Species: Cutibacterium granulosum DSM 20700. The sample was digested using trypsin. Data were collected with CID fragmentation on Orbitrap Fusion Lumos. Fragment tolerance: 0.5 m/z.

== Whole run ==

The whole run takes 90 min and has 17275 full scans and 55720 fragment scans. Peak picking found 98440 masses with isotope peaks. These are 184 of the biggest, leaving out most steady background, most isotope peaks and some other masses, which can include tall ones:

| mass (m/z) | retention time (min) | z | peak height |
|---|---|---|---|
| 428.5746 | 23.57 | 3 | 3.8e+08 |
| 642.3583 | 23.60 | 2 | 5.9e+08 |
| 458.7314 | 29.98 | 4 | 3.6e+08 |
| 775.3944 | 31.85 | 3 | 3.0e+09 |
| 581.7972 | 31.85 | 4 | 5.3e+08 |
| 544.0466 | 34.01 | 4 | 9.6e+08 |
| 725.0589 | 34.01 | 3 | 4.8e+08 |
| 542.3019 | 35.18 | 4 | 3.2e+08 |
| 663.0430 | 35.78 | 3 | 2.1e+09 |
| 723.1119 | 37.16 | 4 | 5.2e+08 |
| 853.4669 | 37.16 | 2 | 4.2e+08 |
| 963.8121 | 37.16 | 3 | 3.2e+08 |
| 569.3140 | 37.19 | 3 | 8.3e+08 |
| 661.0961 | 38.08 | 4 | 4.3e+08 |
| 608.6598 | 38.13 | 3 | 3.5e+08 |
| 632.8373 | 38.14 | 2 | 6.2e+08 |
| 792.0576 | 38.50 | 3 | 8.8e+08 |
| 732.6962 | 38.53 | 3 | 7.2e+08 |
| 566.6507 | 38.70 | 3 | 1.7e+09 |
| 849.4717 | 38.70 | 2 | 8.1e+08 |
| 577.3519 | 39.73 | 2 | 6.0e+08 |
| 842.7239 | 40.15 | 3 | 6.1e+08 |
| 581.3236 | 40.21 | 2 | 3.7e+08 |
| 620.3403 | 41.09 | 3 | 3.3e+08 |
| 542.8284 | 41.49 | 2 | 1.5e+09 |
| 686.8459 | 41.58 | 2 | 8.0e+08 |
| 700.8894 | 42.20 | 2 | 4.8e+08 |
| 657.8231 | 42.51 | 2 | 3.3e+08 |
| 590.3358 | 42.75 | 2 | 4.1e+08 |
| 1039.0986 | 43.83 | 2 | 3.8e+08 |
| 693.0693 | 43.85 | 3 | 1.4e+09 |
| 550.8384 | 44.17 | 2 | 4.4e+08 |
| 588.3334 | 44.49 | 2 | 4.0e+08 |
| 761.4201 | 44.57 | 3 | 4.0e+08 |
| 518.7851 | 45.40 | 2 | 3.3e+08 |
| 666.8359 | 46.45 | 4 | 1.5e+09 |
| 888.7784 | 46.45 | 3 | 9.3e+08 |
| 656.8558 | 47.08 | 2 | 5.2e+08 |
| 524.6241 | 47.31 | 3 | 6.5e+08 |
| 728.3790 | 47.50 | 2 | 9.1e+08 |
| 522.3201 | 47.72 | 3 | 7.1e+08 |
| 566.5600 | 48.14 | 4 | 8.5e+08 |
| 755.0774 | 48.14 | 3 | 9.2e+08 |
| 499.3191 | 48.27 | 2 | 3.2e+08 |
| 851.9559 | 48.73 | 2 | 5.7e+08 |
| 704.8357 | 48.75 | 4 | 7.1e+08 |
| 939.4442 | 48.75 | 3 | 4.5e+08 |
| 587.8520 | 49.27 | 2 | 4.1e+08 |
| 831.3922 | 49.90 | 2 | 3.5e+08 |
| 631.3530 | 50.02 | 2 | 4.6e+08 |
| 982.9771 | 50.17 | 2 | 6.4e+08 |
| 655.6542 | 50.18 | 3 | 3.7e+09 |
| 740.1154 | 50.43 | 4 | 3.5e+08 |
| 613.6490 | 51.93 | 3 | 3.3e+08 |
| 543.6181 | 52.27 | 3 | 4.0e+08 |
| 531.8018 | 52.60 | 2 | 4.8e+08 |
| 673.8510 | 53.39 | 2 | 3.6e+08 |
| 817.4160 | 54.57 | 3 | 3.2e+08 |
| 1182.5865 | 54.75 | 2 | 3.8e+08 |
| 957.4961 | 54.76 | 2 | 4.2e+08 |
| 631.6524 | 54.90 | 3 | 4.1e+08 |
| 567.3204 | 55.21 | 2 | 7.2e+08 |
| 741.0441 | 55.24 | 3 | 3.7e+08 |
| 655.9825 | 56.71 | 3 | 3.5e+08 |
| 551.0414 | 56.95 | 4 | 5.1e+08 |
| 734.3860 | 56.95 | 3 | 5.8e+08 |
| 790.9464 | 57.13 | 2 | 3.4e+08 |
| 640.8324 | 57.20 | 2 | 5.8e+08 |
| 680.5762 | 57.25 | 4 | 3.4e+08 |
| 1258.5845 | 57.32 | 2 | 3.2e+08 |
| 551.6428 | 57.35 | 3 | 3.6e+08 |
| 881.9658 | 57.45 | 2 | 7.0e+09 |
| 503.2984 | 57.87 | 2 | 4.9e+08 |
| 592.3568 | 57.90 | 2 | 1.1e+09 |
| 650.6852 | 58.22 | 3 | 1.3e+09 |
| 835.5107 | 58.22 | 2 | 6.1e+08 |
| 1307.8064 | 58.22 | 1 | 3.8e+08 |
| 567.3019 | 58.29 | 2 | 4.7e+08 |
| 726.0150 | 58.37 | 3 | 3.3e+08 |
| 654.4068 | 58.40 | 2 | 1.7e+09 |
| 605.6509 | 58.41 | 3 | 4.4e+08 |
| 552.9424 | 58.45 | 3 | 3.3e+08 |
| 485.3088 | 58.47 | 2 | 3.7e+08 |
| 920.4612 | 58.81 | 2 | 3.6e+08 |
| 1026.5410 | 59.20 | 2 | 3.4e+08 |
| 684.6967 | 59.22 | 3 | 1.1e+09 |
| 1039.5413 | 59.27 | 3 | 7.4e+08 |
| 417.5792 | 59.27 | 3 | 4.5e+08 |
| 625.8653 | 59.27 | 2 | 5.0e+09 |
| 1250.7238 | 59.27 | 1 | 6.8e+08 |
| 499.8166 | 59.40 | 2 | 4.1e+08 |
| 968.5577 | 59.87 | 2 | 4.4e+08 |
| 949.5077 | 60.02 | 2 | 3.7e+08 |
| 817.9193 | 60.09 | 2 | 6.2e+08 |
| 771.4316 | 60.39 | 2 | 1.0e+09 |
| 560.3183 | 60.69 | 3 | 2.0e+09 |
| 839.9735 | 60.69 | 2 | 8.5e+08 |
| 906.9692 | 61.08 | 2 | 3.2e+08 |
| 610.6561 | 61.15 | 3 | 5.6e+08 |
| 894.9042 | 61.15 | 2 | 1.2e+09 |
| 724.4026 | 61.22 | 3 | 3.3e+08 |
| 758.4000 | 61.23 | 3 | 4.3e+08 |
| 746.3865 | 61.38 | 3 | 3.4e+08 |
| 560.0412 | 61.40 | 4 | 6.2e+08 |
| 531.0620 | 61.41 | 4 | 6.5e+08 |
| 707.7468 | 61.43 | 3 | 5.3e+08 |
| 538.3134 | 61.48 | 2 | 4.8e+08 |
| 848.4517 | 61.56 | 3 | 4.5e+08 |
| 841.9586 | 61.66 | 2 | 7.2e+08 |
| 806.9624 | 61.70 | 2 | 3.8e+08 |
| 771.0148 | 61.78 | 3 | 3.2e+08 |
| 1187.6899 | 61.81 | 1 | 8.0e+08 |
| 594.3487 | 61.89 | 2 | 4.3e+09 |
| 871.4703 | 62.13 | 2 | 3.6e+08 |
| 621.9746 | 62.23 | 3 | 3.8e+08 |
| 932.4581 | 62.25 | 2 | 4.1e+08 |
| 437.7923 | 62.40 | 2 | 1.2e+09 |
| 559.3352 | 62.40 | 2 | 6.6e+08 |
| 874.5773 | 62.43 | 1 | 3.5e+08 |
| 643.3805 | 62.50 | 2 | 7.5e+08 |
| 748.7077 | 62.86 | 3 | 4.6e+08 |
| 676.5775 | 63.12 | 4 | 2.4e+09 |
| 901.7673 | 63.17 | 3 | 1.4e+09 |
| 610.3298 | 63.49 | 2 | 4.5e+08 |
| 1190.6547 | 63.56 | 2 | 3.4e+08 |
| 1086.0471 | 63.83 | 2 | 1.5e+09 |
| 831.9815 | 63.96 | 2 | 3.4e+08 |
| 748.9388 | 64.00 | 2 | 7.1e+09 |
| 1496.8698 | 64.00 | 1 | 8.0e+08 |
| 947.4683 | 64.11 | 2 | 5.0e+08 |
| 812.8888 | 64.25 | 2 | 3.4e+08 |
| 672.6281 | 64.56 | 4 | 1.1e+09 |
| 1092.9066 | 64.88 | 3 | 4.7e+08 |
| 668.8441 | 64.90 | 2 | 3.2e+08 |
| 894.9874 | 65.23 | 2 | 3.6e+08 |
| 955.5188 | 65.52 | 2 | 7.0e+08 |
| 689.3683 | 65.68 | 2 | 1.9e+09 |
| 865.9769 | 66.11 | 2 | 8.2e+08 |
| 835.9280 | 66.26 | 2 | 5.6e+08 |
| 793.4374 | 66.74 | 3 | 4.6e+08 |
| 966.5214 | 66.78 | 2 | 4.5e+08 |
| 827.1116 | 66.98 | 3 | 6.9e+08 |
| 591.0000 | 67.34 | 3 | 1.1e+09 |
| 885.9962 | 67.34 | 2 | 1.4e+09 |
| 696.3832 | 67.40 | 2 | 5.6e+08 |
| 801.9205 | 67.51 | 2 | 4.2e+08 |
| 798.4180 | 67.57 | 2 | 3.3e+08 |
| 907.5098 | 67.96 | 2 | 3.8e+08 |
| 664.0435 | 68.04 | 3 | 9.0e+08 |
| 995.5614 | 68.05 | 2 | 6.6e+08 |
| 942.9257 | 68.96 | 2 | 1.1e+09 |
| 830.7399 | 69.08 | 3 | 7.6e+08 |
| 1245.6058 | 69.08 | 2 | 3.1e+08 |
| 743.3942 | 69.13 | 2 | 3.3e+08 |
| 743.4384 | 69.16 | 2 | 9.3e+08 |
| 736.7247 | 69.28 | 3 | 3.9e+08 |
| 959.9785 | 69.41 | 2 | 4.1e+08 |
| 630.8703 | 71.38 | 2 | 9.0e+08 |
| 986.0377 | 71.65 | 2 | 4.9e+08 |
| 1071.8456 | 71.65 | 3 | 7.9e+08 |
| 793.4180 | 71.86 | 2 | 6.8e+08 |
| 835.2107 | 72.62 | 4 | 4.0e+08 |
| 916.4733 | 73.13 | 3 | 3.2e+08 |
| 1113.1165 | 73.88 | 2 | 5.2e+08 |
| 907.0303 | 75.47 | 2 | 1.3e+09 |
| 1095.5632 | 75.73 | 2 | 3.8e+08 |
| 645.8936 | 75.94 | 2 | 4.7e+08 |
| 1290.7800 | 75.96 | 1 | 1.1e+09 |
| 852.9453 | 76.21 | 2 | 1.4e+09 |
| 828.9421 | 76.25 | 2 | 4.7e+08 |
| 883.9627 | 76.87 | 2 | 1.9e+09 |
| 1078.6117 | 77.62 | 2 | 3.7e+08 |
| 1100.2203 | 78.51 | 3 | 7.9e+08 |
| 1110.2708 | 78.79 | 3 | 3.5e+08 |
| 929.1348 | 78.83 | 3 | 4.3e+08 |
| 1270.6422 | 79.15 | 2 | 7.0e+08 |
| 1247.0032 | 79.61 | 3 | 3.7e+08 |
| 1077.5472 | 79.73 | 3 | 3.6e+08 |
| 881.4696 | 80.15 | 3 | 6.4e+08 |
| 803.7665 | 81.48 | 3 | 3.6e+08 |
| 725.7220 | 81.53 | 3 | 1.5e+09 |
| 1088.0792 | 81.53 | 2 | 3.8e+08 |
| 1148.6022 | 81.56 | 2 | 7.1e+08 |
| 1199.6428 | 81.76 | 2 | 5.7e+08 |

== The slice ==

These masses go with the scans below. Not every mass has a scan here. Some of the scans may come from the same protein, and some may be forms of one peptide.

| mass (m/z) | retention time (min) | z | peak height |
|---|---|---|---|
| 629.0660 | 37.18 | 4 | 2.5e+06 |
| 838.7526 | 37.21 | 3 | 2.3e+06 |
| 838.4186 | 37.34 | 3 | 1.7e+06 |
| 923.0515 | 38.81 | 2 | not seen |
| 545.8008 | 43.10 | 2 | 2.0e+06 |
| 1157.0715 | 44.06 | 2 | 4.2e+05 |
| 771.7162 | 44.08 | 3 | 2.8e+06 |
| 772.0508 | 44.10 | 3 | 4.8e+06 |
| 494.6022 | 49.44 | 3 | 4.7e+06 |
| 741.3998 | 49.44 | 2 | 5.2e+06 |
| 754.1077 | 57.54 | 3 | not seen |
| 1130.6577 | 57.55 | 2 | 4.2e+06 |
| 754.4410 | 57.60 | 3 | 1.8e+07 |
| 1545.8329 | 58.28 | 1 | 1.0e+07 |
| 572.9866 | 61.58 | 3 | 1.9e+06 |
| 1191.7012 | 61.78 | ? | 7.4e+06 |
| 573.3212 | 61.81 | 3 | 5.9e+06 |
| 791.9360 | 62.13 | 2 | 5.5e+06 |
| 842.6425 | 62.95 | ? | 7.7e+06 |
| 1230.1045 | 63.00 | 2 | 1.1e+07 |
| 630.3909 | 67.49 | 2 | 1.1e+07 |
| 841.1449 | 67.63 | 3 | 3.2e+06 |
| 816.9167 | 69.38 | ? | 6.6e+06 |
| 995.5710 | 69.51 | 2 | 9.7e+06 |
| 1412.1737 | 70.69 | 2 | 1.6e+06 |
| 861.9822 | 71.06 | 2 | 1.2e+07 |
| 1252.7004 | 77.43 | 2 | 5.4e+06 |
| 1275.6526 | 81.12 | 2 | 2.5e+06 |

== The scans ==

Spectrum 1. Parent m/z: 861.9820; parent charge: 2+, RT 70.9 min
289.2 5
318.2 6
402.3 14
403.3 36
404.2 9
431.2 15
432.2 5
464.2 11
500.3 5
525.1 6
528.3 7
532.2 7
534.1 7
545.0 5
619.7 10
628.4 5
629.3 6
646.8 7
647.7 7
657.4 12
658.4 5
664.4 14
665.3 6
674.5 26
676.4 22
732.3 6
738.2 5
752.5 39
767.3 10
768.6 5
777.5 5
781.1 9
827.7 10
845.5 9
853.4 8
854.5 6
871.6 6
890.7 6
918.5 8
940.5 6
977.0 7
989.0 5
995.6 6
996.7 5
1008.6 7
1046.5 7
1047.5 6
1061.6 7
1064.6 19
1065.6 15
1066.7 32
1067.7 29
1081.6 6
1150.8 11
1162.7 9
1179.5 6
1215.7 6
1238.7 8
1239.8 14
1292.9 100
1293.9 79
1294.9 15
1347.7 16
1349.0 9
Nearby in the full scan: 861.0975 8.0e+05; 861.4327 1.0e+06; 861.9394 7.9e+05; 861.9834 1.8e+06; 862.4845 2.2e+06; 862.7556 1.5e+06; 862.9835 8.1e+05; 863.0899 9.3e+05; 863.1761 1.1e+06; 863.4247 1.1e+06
Best candidate: YGPLPEPVQNLLGVAR - 90%
Source protein: Transcription-repair-coupling factor (mfd, A0A9X5LSN5)
Peak labels:
ion	m/z
y12	1292.9
y12 isotope	1293.9
a4	403.3
y10	1066.7
b4	431.2
y4	402.3
b6	657.4
b5	528.3
y10++	534.1
y12++	646.8
b3	318.2
a6	629.3
b6 isotope	658.4
y6	628.4
a5	500.3
b4 isotope	432.2

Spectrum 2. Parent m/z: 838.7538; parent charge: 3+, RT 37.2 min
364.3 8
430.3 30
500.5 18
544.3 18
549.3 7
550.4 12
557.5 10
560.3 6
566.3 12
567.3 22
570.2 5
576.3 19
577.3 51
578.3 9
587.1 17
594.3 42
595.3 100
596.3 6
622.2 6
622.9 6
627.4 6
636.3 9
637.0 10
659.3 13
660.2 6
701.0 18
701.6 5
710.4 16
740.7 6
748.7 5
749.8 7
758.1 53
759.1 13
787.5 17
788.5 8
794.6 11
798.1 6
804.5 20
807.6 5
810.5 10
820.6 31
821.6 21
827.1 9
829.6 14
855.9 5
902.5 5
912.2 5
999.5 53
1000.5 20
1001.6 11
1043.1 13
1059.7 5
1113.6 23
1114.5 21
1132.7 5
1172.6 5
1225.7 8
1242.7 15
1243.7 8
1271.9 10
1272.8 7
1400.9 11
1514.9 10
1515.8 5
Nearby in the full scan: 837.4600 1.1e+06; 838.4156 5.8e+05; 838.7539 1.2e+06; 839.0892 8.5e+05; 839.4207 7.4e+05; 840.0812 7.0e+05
Best candidate: LHLVVHSTGDLVENPDQDNPSAR as its M+1 isotope - 75% or LHLVVHSTGDLVEN[Deamidated]PDQDNPSAR - 25%
Source protein: Transcription-repair-coupling factor (mfd, A0A9X5LSN5)
Peak labels for the leading candidate:
ion	m/z
b14++	758.1
y9	999.5
y4	430.3
y10	1113.6
y9 isotope	1000.5
y5	544.3
y9++	500.5
b13++	701.0
b11++	587.1
y7	787.5
y11	1242.7
y6	659.3
b13	1400.9
b14	1514.9
y10++	557.5
b12	1271.9
b12++	636.3
y11 isotope	1243.7
y7 isotope	788.5
b3	364.3
b12 isotope	1272.8
y6 isotope	660.2
b12-H2O++	627.4
b14 isotope	1515.8
y8	902.5
b11	1172.6
b10	1059.7

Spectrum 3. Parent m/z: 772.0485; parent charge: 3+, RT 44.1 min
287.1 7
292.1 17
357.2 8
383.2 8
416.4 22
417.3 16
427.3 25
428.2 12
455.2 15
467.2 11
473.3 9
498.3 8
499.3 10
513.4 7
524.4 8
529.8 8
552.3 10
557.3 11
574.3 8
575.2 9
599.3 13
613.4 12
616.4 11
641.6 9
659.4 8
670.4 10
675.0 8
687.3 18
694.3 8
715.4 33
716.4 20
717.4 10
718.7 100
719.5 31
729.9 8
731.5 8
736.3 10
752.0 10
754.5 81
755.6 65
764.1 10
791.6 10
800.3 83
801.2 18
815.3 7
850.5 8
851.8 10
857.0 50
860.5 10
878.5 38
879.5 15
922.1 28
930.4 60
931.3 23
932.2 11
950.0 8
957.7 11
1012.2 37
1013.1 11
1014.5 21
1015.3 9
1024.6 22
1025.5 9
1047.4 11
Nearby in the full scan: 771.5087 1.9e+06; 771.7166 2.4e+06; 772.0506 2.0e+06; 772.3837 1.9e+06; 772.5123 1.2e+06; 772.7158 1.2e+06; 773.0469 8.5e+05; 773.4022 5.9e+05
Best candidate: GYAYFLYPADKPISQ[Deamidated]TAHDR - 95%
Source protein: Transcription-repair-coupling factor (mfd, A0A9X5LSN5)
Peak labels:
ion	m/z
y13++	718.7
y14++	800.3
y16++	930.4
y15++	857.0
b7	878.5
y17++	1012.2
b6	715.4
y3	427.3
b6 isotope	716.4
b3	292.1
b4	455.2
b7 isotope	879.5
y5	599.3
y12++	670.4
y9	1025.5
y4	498.3
a5	574.3
y7	815.3
y9++	513.4

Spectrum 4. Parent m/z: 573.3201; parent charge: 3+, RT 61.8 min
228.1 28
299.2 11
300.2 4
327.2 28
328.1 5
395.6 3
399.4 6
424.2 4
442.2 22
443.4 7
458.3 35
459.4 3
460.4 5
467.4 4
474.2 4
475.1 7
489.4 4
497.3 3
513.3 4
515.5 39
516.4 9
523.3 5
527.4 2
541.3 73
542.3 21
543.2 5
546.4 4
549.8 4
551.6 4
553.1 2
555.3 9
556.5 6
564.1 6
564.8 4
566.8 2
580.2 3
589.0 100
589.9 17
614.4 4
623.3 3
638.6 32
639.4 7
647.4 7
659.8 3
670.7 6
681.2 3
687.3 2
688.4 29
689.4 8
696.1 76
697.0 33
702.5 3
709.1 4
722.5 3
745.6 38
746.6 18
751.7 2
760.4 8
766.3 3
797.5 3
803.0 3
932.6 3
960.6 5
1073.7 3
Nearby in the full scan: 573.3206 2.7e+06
Best candidate: GGIVDVFPPVLDHPVR as its M+1 isotope - 99%
Source protein: Transcription-repair-coupling factor (mfd, A0A9X5LSN5)
Peak labels:
ion	m/z
y10++	589.0
y12++	696.1
b6	541.3
y9++	515.5
y13++	745.6
y11++	638.6
b7	688.4
b3	228.1
b4	327.2
b5	442.2
b6 isotope	542.3
a4	299.2
b7 isotope	689.4
b5 isotope	443.4
b6-H2O	523.3
b14++	722.5
y5	623.3
y8	932.6

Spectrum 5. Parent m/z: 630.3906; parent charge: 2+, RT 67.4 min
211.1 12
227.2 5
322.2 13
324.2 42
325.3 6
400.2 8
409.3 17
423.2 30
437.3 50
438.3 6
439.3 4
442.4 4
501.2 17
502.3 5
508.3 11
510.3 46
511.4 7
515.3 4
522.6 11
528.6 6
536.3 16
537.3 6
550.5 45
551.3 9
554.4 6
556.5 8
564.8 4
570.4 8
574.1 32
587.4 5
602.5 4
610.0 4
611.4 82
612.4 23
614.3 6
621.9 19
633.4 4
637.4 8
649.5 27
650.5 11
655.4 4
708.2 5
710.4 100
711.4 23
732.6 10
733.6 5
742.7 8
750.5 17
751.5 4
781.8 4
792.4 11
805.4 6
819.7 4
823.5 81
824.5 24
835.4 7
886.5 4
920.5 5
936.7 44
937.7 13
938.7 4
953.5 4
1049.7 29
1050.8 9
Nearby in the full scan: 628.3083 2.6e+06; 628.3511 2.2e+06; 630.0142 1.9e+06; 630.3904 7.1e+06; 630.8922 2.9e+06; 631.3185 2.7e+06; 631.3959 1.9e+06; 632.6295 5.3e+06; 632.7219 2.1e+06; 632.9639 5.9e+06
Best candidate: LPILLVTSTFR - 99%
Source protein: Transcription-repair-coupling factor (mfd, A0A9X5LSN5)
Peak labels:
ion	m/z
y6	710.4
y5	611.4
y7	823.5
b4	437.3
y4	510.3
b5	550.5
y8	936.7
b3	324.2
y10++	574.1
y3	423.2
y9	1049.7
b6	649.5
y7 isotope	824.5
y6 isotope	711.4
y5 isotope	612.4
a4	409.3
b7	750.5
y2	322.2
y8 isotope	937.7
b2	211.1
b6 isotope	650.5
b7-H2O	732.6
y9 isotope	1050.8
b5 isotope	551.3
y4 isotope	511.4
y7-H2O	805.4
b4 isotope	438.3
b7-H2O isotope	733.6
b9-H2O	920.5
b7 isotope	751.5

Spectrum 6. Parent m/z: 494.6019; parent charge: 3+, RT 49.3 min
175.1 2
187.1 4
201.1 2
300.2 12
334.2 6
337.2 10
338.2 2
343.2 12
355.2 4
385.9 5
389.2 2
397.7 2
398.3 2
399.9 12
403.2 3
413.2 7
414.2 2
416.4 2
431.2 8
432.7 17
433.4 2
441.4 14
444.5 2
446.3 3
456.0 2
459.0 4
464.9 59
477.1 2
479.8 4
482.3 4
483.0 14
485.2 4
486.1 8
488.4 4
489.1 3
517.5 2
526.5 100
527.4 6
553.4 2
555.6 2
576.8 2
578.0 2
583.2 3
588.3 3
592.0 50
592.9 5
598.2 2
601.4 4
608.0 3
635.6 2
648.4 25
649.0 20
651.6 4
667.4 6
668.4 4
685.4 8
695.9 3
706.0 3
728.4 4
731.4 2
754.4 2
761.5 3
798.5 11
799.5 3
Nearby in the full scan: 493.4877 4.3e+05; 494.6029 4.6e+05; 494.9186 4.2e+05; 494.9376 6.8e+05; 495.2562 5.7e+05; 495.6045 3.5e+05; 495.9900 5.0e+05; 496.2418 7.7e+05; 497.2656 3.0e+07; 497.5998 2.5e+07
Best candidate: ADLMGLSQLHQLR - 99%
Source protein: Transcription-repair-coupling factor (mfd, A0A9X5LSN5)
Peak labels:
ion	m/z
y9++	526.5
b9++ or y12-H2O+++	464.9
y10++	592.0
y11++ or y5-H2O	648.4
y7++	441.4
b3	300.2
b8-H2O++	399.9
b8-H2O	798.5
b4	431.2
b4-H2O	413.2
b6	601.4
b2	187.1
y12++	706.0
b8-H2O isotope	799.5
b4-H2O isotope	414.2

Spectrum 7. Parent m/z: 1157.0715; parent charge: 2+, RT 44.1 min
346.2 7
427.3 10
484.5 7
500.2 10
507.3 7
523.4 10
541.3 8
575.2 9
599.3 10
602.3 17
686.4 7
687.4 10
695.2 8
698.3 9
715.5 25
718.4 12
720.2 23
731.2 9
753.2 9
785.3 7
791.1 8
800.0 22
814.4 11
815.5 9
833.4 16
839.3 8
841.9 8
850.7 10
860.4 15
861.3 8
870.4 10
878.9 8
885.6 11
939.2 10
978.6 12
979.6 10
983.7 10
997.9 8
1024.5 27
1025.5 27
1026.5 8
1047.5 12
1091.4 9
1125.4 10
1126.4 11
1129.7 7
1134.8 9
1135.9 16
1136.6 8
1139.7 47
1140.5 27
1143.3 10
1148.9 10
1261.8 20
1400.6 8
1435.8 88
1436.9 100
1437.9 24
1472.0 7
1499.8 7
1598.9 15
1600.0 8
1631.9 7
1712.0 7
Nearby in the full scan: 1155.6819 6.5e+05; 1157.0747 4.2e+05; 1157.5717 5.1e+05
Compared with scan 3, the neutral mass is about 1.00 Da lighter. Shared peaks include scan 3's b6, y3, y5, y13++ and y14++.
Best candidate: GYAYFLYPADKPISQTAHDR - 90%
Source protein: Transcription-repair-coupling factor (mfd, A0A9X5LSN5)
Peak labels:
ion	m/z
y13	1435.8
y9	1024.5
b6	715.5
y14++	800.0
b5	602.3
y14	1598.9
b7-H2O	860.4
y13++	718.4
y7	814.4
y3	427.3
y5	599.3
a6	687.4
y14-H2O++	791.1
b7-H2O isotope	861.3
y14 isotope	1600.0
y15	1712.0
b13	1499.8
a13	1472.0

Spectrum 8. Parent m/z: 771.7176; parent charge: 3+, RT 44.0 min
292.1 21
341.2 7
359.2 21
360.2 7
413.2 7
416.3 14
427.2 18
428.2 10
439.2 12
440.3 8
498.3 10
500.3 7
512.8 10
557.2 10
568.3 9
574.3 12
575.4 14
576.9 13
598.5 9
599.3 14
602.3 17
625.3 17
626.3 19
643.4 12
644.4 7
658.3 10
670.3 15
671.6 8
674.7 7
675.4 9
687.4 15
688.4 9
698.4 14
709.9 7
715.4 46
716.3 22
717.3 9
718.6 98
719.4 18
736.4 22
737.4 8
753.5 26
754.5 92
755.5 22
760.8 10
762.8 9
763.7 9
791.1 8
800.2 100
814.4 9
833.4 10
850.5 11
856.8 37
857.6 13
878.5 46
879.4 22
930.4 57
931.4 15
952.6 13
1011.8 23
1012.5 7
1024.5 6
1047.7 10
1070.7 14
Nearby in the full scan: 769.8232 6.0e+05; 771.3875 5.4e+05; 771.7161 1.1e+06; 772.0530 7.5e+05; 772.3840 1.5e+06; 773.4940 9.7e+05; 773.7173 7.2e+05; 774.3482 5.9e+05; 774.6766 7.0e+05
The same neutral mass as scan 7, in a different charge state and at about the same time. Shared peaks include scan 7's b5, b6, y3, y5, y7, y9, y13++ and y14++.
Best candidate: GYAYFLYPADKPISQTAHDR - 99%
Source protein: Transcription-repair-coupling factor (mfd, A0A9X5LSN5)
Peak labels:
ion	m/z
y14++	800.2
y13++	718.6
y16++	930.4
b7	878.5
b6	715.4
y15++	856.8
y17++	1011.8
b7 isotope	879.4
b6 isotope	716.3
b3	292.1
y3	427.2
b5	602.3
y5	599.3
y10++	576.9
a5	574.3
y4	498.3
y9++	512.8
y7	814.4
y14-H2O++	791.1
b18++	1012.5
y9	1024.5

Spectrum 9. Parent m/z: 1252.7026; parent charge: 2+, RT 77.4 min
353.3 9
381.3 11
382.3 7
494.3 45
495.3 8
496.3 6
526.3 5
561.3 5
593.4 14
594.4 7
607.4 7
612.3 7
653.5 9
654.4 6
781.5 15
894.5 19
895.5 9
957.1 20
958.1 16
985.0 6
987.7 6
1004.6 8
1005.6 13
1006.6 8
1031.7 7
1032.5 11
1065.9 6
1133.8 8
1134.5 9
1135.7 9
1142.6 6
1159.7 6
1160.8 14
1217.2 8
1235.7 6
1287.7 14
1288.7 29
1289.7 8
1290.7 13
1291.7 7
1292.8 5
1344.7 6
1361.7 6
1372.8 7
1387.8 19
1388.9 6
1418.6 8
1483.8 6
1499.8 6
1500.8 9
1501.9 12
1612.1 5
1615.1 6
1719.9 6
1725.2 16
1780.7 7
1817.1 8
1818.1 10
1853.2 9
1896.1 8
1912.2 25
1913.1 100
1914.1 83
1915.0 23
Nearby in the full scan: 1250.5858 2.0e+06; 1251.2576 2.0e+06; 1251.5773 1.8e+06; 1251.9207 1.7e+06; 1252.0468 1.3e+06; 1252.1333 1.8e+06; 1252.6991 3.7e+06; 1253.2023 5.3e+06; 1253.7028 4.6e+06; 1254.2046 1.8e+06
Best candidate: [Gln->pyro-Glu]-QVAVLVPTTLLVQQHLQTFTER - 90%
Source protein: Transcription-repair-coupling factor (mfd, A0A9X5LSN5)
Peak labels:
ion	m/z
b5	494.3
y16	1912.2
y7	894.5
y6	781.5
y10	1287.7
b6	593.4
b10	1005.6
b4	381.3
y7 isotope	895.5
y5	653.5
a4	353.3
b5 isotope	495.3
b10 isotope	1006.6
y8	1031.7
b10-H2O	987.7
y12	1499.8
y9-NH3	1142.6
y9	1159.7

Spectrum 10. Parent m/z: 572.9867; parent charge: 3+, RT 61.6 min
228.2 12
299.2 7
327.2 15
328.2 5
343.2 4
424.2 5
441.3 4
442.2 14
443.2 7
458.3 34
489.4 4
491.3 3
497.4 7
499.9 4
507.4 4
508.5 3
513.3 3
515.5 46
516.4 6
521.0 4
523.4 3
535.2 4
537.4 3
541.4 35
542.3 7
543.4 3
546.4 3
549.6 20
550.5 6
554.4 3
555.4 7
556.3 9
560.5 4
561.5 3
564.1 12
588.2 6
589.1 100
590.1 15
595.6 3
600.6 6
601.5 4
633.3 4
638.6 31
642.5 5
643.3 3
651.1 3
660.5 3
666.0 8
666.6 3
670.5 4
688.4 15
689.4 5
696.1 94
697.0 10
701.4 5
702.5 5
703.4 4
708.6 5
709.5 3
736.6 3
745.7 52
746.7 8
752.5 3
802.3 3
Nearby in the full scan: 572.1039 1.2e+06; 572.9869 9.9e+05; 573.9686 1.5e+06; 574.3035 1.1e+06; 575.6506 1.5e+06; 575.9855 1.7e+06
Best candidate: GGIVDVFPPVLDHPVR - 99%
Source protein: Transcription-repair-coupling factor (mfd, A0A9X5LSN5)
Peak labels:
ion	m/z
y10++	589.1
y12++	696.1
y13++	745.7
y9++	515.5
b6	541.4
y11++	638.6
b4	327.2
b7	688.4
b5	442.2
b3	228.2
b6 isotope	542.3
b7 isotope	689.4
b5-H2O	424.2

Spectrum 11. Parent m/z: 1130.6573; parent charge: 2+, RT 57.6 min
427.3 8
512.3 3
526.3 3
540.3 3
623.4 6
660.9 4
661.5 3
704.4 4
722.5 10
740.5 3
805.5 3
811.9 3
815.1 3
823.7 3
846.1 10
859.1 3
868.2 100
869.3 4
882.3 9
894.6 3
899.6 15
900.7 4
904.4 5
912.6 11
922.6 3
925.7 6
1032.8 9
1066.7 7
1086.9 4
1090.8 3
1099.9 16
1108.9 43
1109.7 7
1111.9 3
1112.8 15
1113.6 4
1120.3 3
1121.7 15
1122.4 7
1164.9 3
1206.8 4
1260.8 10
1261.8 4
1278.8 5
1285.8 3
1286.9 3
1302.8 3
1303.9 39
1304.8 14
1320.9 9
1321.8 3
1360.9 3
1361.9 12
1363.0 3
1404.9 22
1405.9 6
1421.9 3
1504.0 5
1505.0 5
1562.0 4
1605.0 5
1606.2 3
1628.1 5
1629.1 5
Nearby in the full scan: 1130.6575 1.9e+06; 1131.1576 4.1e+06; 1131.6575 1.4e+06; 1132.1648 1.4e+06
Best candidate: VPTLDLTVTPPARPAVAATLTR - 90%
Source protein: Transcription-repair-coupling factor (mfd, A0A9X5LSN5)
Peak labels:
ion	m/z
y17++	868.2
y13-NH3	1303.9
y14-NH3	1404.9
prec-H2O++	1121.7
y9	899.6
y13-NH3 isotope	1304.8
b13	1361.9
a9	912.6
b7-H2O	722.5
y13	1320.9
y20++	1032.8
y14-NH3 isotope	1405.9
y18++	925.7
y15-NH3	1504.0
y15-NH3 isotope	1505.0
y16-NH3	1605.0
y9 isotope	900.7
y12-NH3	1206.8
y16-NH3 isotope	1606.2
b13 isotope	1363.0
b5	526.3
b9-H2O	922.6
y14	1421.9
y13-H2O	1302.8
y13 isotope	1321.8
b7	740.5

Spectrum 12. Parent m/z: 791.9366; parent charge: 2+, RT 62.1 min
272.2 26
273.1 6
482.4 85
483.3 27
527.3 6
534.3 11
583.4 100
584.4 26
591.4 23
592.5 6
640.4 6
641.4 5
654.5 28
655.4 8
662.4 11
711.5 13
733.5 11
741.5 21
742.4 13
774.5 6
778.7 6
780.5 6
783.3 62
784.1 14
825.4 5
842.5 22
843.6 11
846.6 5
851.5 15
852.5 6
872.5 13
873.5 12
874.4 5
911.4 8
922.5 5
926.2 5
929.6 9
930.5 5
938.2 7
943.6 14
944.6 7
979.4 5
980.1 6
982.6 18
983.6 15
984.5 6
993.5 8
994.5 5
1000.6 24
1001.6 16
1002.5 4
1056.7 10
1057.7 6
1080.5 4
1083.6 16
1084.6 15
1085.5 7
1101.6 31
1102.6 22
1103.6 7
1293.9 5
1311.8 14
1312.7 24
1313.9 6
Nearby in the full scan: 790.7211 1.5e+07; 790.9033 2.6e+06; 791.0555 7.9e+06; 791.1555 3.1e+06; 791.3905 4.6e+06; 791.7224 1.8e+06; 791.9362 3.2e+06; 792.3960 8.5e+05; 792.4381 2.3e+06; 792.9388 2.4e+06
Best candidate: VNVDVLAMSATPIPR - 99%
Source protein: Transcription-repair-coupling factor (mfd, A0A9X5LSN5)
Peak labels:
ion	m/z
y5	583.4
y4	482.4
prec-H2O++	783.3
b11	1101.6
y6	654.5
y4 isotope	483.3
y5 isotope	584.4
y2	272.2
b10	1000.6
b11 isotope	1102.6
b8	842.5
y7	741.5
b10-H2O	982.6
b10 isotope	1001.6
b11-H2O	1083.6
y9	943.6
b13	1311.8
y8	872.5
b7	711.5
b8 isotope	843.6
y14-H2O++	733.5
y10	1056.7
b9	929.6
y6 isotope	655.4
y9 isotope	944.6
y10 isotope	1057.7
b5	527.3
b6	640.4
b9 isotope	930.5
b13-H2O	1293.9
b8-NH3	825.4

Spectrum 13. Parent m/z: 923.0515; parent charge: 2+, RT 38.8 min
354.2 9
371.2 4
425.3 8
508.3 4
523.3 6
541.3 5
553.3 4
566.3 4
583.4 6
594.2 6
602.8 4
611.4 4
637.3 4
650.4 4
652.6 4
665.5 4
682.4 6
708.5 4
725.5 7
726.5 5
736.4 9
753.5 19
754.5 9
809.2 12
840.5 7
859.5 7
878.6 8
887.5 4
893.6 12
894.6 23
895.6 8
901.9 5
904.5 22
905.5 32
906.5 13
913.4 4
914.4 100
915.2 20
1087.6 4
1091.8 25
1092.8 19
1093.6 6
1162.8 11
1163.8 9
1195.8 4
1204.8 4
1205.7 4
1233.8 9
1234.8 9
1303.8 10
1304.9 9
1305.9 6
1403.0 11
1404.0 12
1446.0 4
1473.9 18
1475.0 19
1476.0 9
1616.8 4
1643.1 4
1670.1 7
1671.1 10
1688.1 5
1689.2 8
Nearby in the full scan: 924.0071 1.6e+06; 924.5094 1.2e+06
Best candidate: RLVGNAAAPAPSVVVAPVR as its M+1 isotope - 99%
Source protein: Transcription-repair-coupling factor (mfd, A0A9X5LSN5)
Peak labels:
ion	m/z
y11	1091.8
b10-NH3	904.5
y11 isotope	1092.8
b16 isotope	1475.0
b8	753.5
b16	1473.9
a10	893.6
b15 isotope	1404.0
b15	1403.0
y12	1162.8
b14	1303.8
y18-NH3	1671.1
b8 isotope	754.5
b8-NH3	736.4
y12 isotope	1163.8
y14	1304.9
y13	1233.8
y4-NH3	425.3
a8	725.5
b5-NH3	523.3
y14 isotope	1305.9
b7	682.4
a6	583.4
y18	1688.1
y5	541.3
b7-NH3	665.5
a16	1446.0
y3	371.2
b13	1204.8
b6	611.4
b12-H2O	1087.6
b13 isotope	1205.7

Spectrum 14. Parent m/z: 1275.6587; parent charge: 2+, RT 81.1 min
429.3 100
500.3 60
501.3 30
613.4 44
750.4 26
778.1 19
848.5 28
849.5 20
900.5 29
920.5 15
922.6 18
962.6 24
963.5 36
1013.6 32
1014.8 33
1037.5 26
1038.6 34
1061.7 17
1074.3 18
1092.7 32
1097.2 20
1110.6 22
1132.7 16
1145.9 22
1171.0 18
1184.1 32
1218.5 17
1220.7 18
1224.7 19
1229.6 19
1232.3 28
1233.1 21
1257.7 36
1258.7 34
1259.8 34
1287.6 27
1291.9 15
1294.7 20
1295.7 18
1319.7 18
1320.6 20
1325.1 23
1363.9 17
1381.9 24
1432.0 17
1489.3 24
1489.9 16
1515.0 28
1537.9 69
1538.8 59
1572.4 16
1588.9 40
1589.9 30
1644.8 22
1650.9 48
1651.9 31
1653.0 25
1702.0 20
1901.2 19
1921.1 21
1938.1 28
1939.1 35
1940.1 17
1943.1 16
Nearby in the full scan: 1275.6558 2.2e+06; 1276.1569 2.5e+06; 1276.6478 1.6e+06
Best candidate: MLQGHELLDWASGVITSVIAPQQG - 90%
Source protein: Transcription-repair-coupling factor (mfd, A0A9X5LSN5)
Peak labels:
ion	m/z
y4	429.3
b14	1537.9
y5	500.3
b14 isotope	1538.8
b15	1650.9
y6	613.4
b18 isotope	1939.1
y10	1013.6
b15 isotope	1651.9
y9	900.5
b18	1938.1
b9	1037.5
b18-NH3	1921.1
b11	1294.7
b8	922.6
b11 isotope	1295.7

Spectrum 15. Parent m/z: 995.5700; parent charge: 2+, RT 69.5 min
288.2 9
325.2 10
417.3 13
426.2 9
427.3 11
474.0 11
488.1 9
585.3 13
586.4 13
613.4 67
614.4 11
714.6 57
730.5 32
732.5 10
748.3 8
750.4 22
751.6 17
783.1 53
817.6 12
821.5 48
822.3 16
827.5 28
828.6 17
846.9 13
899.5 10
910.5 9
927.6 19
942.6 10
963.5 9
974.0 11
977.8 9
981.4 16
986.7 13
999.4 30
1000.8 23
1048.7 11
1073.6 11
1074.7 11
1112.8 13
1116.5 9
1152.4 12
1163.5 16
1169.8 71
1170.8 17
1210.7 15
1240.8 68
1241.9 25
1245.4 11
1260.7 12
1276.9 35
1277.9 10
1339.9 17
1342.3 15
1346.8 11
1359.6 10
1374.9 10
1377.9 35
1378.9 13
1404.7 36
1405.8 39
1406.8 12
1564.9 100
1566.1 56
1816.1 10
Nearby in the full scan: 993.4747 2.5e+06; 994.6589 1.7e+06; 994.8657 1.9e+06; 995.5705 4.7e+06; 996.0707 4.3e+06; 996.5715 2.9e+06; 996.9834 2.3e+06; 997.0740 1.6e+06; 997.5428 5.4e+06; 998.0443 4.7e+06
Best candidate: ALLQPQVAGLGDITPVELR - 99%
Source protein: Transcription-repair-coupling factor (mfd, A0A9X5LSN5)
Peak labels:
ion	m/z
y15	1564.9
y11	1169.8
y12	1240.8
y5	613.4
y6	714.6
y15 isotope	1566.1
y15++	783.1
b8	821.5
b13	1276.9
b14	1377.9
y9	999.4
y7	827.5
y12 isotope	1241.9
b7	750.4
y11 isotope	1170.8
y7 isotope	828.6
y13	1339.9
b12	1163.5
b8 isotope	822.3
y11++	585.3
y16++	846.9
b14 isotope	1378.9
y10	1112.8
prec-H2O++	986.7
y3	417.3
b11	1048.7
y5 isotope	614.4
b18	1816.1
b7-H2O	732.5
b13 isotope	1277.9
y8	942.6
b4	426.2
y2	288.2

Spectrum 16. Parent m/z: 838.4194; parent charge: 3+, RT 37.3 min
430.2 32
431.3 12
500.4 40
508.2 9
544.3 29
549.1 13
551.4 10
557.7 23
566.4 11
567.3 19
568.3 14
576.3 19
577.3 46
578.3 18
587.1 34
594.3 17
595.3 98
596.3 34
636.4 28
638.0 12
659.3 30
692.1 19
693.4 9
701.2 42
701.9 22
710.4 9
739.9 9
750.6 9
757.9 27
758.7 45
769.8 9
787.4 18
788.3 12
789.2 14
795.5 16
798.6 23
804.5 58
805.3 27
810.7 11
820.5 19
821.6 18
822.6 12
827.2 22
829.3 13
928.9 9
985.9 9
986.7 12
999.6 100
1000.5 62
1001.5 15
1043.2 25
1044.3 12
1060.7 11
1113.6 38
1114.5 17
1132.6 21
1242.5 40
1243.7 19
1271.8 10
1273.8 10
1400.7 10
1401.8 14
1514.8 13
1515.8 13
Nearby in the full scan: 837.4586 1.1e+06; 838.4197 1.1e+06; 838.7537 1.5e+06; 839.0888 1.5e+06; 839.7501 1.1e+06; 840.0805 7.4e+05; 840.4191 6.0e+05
Best candidate: LHLVVHSTGDLVENPDQDNPSAR - 90%
Source protein: Transcription-repair-coupling factor (mfd, A0A9X5LSN5)
Peak labels:
ion	m/z
y9	999.6
y9 isotope	1000.5
b13++	701.2
y11	1242.5
y9++	500.4
y10	1113.6
b11++	587.1
y4	430.2
y6	659.3
y5	544.3
b12++	636.4
b14++	757.9
y11 isotope	1243.7
b13-H2O++	692.1
y7	787.4
y10 isotope	1114.5
b14 isotope	1515.8
b14	1514.8
y4 isotope	431.3
b12	1271.8
b13	1400.7

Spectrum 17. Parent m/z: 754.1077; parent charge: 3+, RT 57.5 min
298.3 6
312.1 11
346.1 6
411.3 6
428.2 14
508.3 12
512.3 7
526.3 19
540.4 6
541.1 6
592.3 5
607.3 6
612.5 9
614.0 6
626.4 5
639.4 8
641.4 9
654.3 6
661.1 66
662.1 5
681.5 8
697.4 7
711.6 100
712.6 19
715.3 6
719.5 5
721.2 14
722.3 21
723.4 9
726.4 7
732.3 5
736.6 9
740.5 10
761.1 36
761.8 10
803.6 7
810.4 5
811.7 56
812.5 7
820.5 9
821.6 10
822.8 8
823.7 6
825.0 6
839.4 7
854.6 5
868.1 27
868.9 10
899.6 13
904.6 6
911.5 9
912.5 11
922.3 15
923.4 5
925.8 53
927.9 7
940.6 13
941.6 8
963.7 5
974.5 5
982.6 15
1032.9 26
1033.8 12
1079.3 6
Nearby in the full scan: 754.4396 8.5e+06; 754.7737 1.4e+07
The same neutral mass as scan 11, at another charge and at about the same time. Recurring here: scan 11's b5, b7, y9, y17++, y18++ and y20++.
Best candidate: VPTLDLTVTPPARPAVAATLTR - 90%
Source protein: Transcription-repair-coupling factor (mfd, A0A9X5LSN5)
Peak labels:
ion	m/z
y14++	711.6
y13++	661.1
y16++	811.7
y18++	925.8
y15++	761.1
y17++	868.1
y20++	1032.9
b5	526.3
b14-H2O++ or y21+++	721.2
y9	899.6
b9	940.6
b5-H2O	508.3
b8-H2O	821.6
b7	740.5
y12++	612.5
b13++	681.5
b9 isotope	941.6
b6	639.4
b8	839.4
b3	298.3
b4	411.3

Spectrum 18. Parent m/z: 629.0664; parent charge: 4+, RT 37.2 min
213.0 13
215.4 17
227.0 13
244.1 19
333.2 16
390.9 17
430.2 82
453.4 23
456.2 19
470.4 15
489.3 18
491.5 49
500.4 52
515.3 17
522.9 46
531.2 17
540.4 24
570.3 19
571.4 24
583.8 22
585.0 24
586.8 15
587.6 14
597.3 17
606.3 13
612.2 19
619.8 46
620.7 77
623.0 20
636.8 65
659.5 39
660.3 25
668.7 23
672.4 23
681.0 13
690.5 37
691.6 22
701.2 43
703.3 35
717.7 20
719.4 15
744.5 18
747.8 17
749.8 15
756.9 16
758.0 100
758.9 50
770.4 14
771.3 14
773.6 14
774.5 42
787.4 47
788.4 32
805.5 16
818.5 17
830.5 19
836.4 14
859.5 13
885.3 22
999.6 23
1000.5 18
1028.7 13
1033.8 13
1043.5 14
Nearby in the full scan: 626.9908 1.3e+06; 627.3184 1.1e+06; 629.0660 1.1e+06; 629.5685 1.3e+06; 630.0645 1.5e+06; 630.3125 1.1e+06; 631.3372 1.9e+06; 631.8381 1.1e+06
The same neutral mass as scan 16, at another charge and at about the same time. The peaks in common include that scan's b12++, b13++, b14++, y4, y6, y7, y9 and y9++.
Best candidate: LHLVVHSTGDLVENPDQDNPSAR - 90%
Source protein: Transcription-repair-coupling factor (mfd, A0A9X5LSN5)
Peak labels:
ion	m/z
b14++	758.0
y4	430.2
b12++	636.8
y9++	500.4
y7	787.4
b13++	701.2
y6	659.5
y9	999.6
y20+++	717.7
y9 isotope	1000.5
y3	333.2
b11++	586.8
y7-NH3	770.4

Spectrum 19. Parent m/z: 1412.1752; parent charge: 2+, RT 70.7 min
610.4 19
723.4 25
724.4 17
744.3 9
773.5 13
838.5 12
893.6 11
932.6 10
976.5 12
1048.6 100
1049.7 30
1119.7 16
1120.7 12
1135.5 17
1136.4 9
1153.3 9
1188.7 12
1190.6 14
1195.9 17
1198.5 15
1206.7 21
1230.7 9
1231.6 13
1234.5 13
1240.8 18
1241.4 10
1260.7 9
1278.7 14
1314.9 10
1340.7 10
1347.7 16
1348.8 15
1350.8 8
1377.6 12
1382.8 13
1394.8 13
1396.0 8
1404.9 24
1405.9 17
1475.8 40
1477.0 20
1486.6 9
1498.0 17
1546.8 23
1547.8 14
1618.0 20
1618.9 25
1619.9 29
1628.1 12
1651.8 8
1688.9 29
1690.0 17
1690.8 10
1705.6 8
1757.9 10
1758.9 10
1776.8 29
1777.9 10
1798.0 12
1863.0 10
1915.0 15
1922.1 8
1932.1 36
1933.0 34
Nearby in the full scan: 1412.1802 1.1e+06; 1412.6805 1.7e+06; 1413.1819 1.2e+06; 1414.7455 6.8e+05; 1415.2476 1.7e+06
Best candidate: TSEEFLNAGWAAAAGGGNAPIDLASGGYR - 90%
Source protein: Transcription-repair-coupling factor (mfd, A0A9X5LSN5)
Peak labels:
ion	m/z
y10	1048.6
y16	1475.8
y21	1932.1
y21 isotope	1933.0
y10 isotope	1049.7
y19	1688.9
y7	723.4
y17	1546.8
b11	1206.7
y18	1618.0
y16 isotope	1477.0
y6	610.4
b10	1135.5
y19 isotope	1690.0
y11	1119.7
y14	1347.7
y21-NH3	1915.0
y17 isotope	1547.8
y11 isotope	1120.7
y8	838.5
b11-H2O	1188.7
b9-NH3	932.6
b19-H2O	1757.9
b12-NH3	1260.7
b10 isotope	1136.4

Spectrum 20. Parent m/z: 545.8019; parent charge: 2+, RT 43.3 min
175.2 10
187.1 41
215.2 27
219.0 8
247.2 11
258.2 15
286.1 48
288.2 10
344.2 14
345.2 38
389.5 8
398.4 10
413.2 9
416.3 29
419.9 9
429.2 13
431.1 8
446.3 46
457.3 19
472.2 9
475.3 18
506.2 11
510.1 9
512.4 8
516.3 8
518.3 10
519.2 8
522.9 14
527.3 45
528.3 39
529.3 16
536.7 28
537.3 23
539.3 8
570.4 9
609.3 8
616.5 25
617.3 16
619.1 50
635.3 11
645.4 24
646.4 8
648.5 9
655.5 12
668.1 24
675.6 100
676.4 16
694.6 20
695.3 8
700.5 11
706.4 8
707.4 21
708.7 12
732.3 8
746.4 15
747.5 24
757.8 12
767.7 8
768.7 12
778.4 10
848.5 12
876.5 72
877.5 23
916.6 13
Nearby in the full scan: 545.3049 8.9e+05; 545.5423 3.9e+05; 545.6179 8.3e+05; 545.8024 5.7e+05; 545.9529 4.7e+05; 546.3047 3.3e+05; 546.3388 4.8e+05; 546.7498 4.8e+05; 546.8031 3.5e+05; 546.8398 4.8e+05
Best candidate: TLEMAVTGIR - 99%
Source protein: Transcription-repair-coupling factor (mfd, A0A9X5LSN5)
Peak labels:
ion	m/z
y8	876.5
y4	446.3
a2	187.1
y3	345.2
b2	215.2
y6	616.5
b6	645.4
y7	747.5
y8 isotope	877.5
b4-H2O	457.3
b4	475.3
b7	746.4
b3	344.2
b9	916.6
y1	175.2
y2	288.2
b6 isotope	646.4

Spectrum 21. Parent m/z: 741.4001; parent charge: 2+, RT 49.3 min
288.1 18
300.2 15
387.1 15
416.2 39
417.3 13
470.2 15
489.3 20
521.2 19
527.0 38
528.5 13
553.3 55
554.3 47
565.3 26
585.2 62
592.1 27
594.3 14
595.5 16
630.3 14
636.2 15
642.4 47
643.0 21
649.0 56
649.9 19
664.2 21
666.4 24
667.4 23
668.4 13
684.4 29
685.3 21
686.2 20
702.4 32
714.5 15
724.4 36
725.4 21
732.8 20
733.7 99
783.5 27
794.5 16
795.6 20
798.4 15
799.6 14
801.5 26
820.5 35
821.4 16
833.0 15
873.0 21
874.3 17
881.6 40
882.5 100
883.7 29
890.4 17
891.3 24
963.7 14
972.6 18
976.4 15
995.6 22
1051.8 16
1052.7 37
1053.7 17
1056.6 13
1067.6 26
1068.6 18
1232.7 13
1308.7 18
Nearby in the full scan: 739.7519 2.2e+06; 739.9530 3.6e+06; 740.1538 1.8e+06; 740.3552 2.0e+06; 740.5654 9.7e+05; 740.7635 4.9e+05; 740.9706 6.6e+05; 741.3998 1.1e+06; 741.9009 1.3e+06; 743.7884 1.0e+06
Best candidate: ADLMGLSQLHQLR - 99%
Source protein: Transcription-repair-coupling factor (mfd, A0A9X5LSN5)
Peak labels:
ion	m/z
y4	553.3
y7	881.6
y3	416.2
y10++	592.1
y5	666.4
y2	288.1
y6	794.5
y9	1051.8
b3	300.2
b5-H2O	470.2
b8-H2O	798.4
y3 isotope	417.3

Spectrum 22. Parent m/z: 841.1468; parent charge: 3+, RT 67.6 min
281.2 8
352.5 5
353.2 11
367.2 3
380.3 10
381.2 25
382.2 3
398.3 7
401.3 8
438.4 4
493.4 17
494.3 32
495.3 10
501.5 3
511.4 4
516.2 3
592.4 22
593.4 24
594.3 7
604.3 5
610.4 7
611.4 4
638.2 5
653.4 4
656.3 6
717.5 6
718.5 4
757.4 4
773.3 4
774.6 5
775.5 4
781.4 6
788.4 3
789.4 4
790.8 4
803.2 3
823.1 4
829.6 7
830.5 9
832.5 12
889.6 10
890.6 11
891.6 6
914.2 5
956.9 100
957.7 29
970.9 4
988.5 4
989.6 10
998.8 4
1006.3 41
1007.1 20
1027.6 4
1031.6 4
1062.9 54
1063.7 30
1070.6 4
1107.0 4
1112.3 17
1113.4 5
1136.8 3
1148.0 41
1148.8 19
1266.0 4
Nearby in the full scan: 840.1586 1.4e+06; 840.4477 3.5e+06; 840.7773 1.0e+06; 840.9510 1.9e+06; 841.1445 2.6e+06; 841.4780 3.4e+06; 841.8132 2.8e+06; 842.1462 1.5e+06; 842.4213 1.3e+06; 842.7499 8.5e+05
Against scan 9, the neutral mass is about 17.03 Da heavier. Recurring here: that scan's y5, y6 and y8. Shifted by that mass: scan 9's b4 to 398.3, b5 to 511.4, b6 to 610.4.
Best candidate: QVAVLVPTTLLVQQHLQTFTER - 90%
Source protein: Transcription-repair-coupling factor (mfd, A0A9X5LSN5)
Peak labels:
ion	m/z
y16++	956.9
y18++	1062.9
y20++	1148.0
y17++	1006.3
b5-NH3	494.3
b4-NH3	381.2
b6-NH3	593.4
b6-H2O	592.4
b5-H2O	493.4
y19++	1112.3
b4-H2O	380.3
b5-NH3 isotope	495.3
b3-H2O	281.2
b4	398.3
b6-NH3 isotope	594.3
b6	610.4
y6	781.4
b5	511.4
y8	1031.6
y5	653.4
b4-NH3 isotope	382.2

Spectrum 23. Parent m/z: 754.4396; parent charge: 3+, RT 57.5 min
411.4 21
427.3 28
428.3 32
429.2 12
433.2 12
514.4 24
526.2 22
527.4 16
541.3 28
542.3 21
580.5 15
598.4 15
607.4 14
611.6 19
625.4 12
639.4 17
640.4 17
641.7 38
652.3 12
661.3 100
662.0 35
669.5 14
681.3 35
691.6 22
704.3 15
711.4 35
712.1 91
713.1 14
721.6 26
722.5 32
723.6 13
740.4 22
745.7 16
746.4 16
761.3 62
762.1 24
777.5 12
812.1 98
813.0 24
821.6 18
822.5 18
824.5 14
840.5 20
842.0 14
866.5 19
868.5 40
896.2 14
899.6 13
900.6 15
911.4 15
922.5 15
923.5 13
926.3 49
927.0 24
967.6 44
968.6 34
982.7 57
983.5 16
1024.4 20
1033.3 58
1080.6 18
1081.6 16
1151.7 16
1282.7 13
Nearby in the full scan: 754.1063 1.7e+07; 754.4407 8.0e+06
Best candidate: no peptide assigned

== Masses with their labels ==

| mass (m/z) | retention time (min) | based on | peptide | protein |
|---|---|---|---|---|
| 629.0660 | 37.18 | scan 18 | LHLVVHSTGDLVENPDQDNPSAR | mfd |
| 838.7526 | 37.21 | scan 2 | LHLVVHSTGDLVENPDQDNPSAR as its M+1 isotope (uncertain) | mfd |
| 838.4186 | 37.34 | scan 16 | LHLVVHSTGDLVENPDQDNPSAR | mfd |
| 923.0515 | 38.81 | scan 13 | RLVGNAAAPAPSVVVAPVR as its M+1 isotope | mfd |
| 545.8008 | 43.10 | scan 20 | TLEMAVTGIR | mfd |
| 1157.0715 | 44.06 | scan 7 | GYAYFLYPADKPISQTAHDR | mfd |
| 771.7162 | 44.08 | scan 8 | GYAYFLYPADKPISQTAHDR | mfd |
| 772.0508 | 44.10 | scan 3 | GYAYFLYPADKPISQ[Deamidated]TAHDR | mfd |
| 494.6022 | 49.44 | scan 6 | ADLMGLSQLHQLR | mfd |
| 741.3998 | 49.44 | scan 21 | ADLMGLSQLHQLR | mfd |
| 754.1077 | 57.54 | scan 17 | VPTLDLTVTPPARPAVAATLTR | mfd |
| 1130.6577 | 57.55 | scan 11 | VPTLDLTVTPPARPAVAATLTR | mfd |
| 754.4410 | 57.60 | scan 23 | unknown | - |
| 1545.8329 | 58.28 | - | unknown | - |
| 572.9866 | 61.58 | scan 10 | GGIVDVFPPVLDHPVR | mfd |
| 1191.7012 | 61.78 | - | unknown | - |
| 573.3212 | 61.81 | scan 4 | GGIVDVFPPVLDHPVR as its M+1 isotope | mfd |
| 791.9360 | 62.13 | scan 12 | VNVDVLAMSATPIPR | mfd |
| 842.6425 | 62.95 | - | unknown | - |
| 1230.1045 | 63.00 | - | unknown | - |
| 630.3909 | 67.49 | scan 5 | LPILLVTSTFR | mfd |
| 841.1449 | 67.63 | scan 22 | QVAVLVPTTLLVQQHLQTFTER | mfd |
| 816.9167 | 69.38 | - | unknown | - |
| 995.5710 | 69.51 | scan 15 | ALLQPQVAGLGDITPVELR | mfd |
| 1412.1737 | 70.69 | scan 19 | TSEEFLNAGWAAAAGGGNAPIDLASGGYR | mfd |
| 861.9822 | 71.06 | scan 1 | YGPLPEPVQNLLGVAR | mfd |
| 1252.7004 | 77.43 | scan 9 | [Gln->pyro-Glu]-QVAVLVPTTLLVQQHLQTFTER | mfd |
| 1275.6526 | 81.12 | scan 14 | MLQGHELLDWASGVITSVIAPQQG | mfd |

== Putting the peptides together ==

- Scans 1, 2, 3, 4, 5, 6, 7, 8, 9, 10, 11, 12, 13, 14, 15, 16, 17, 18, 19, 20, 21 and 22: 14 peptides of Transcription-repair-coupling factor (mfd, A0A9X5LSN5). These scans cover residues 28-49, 57-67, 115-152, 187-202, 317-345, 495-517, 710-731, 806-830, 947-959, 969-988, 1105-1120 and 1185-1208 of its 1208 residues.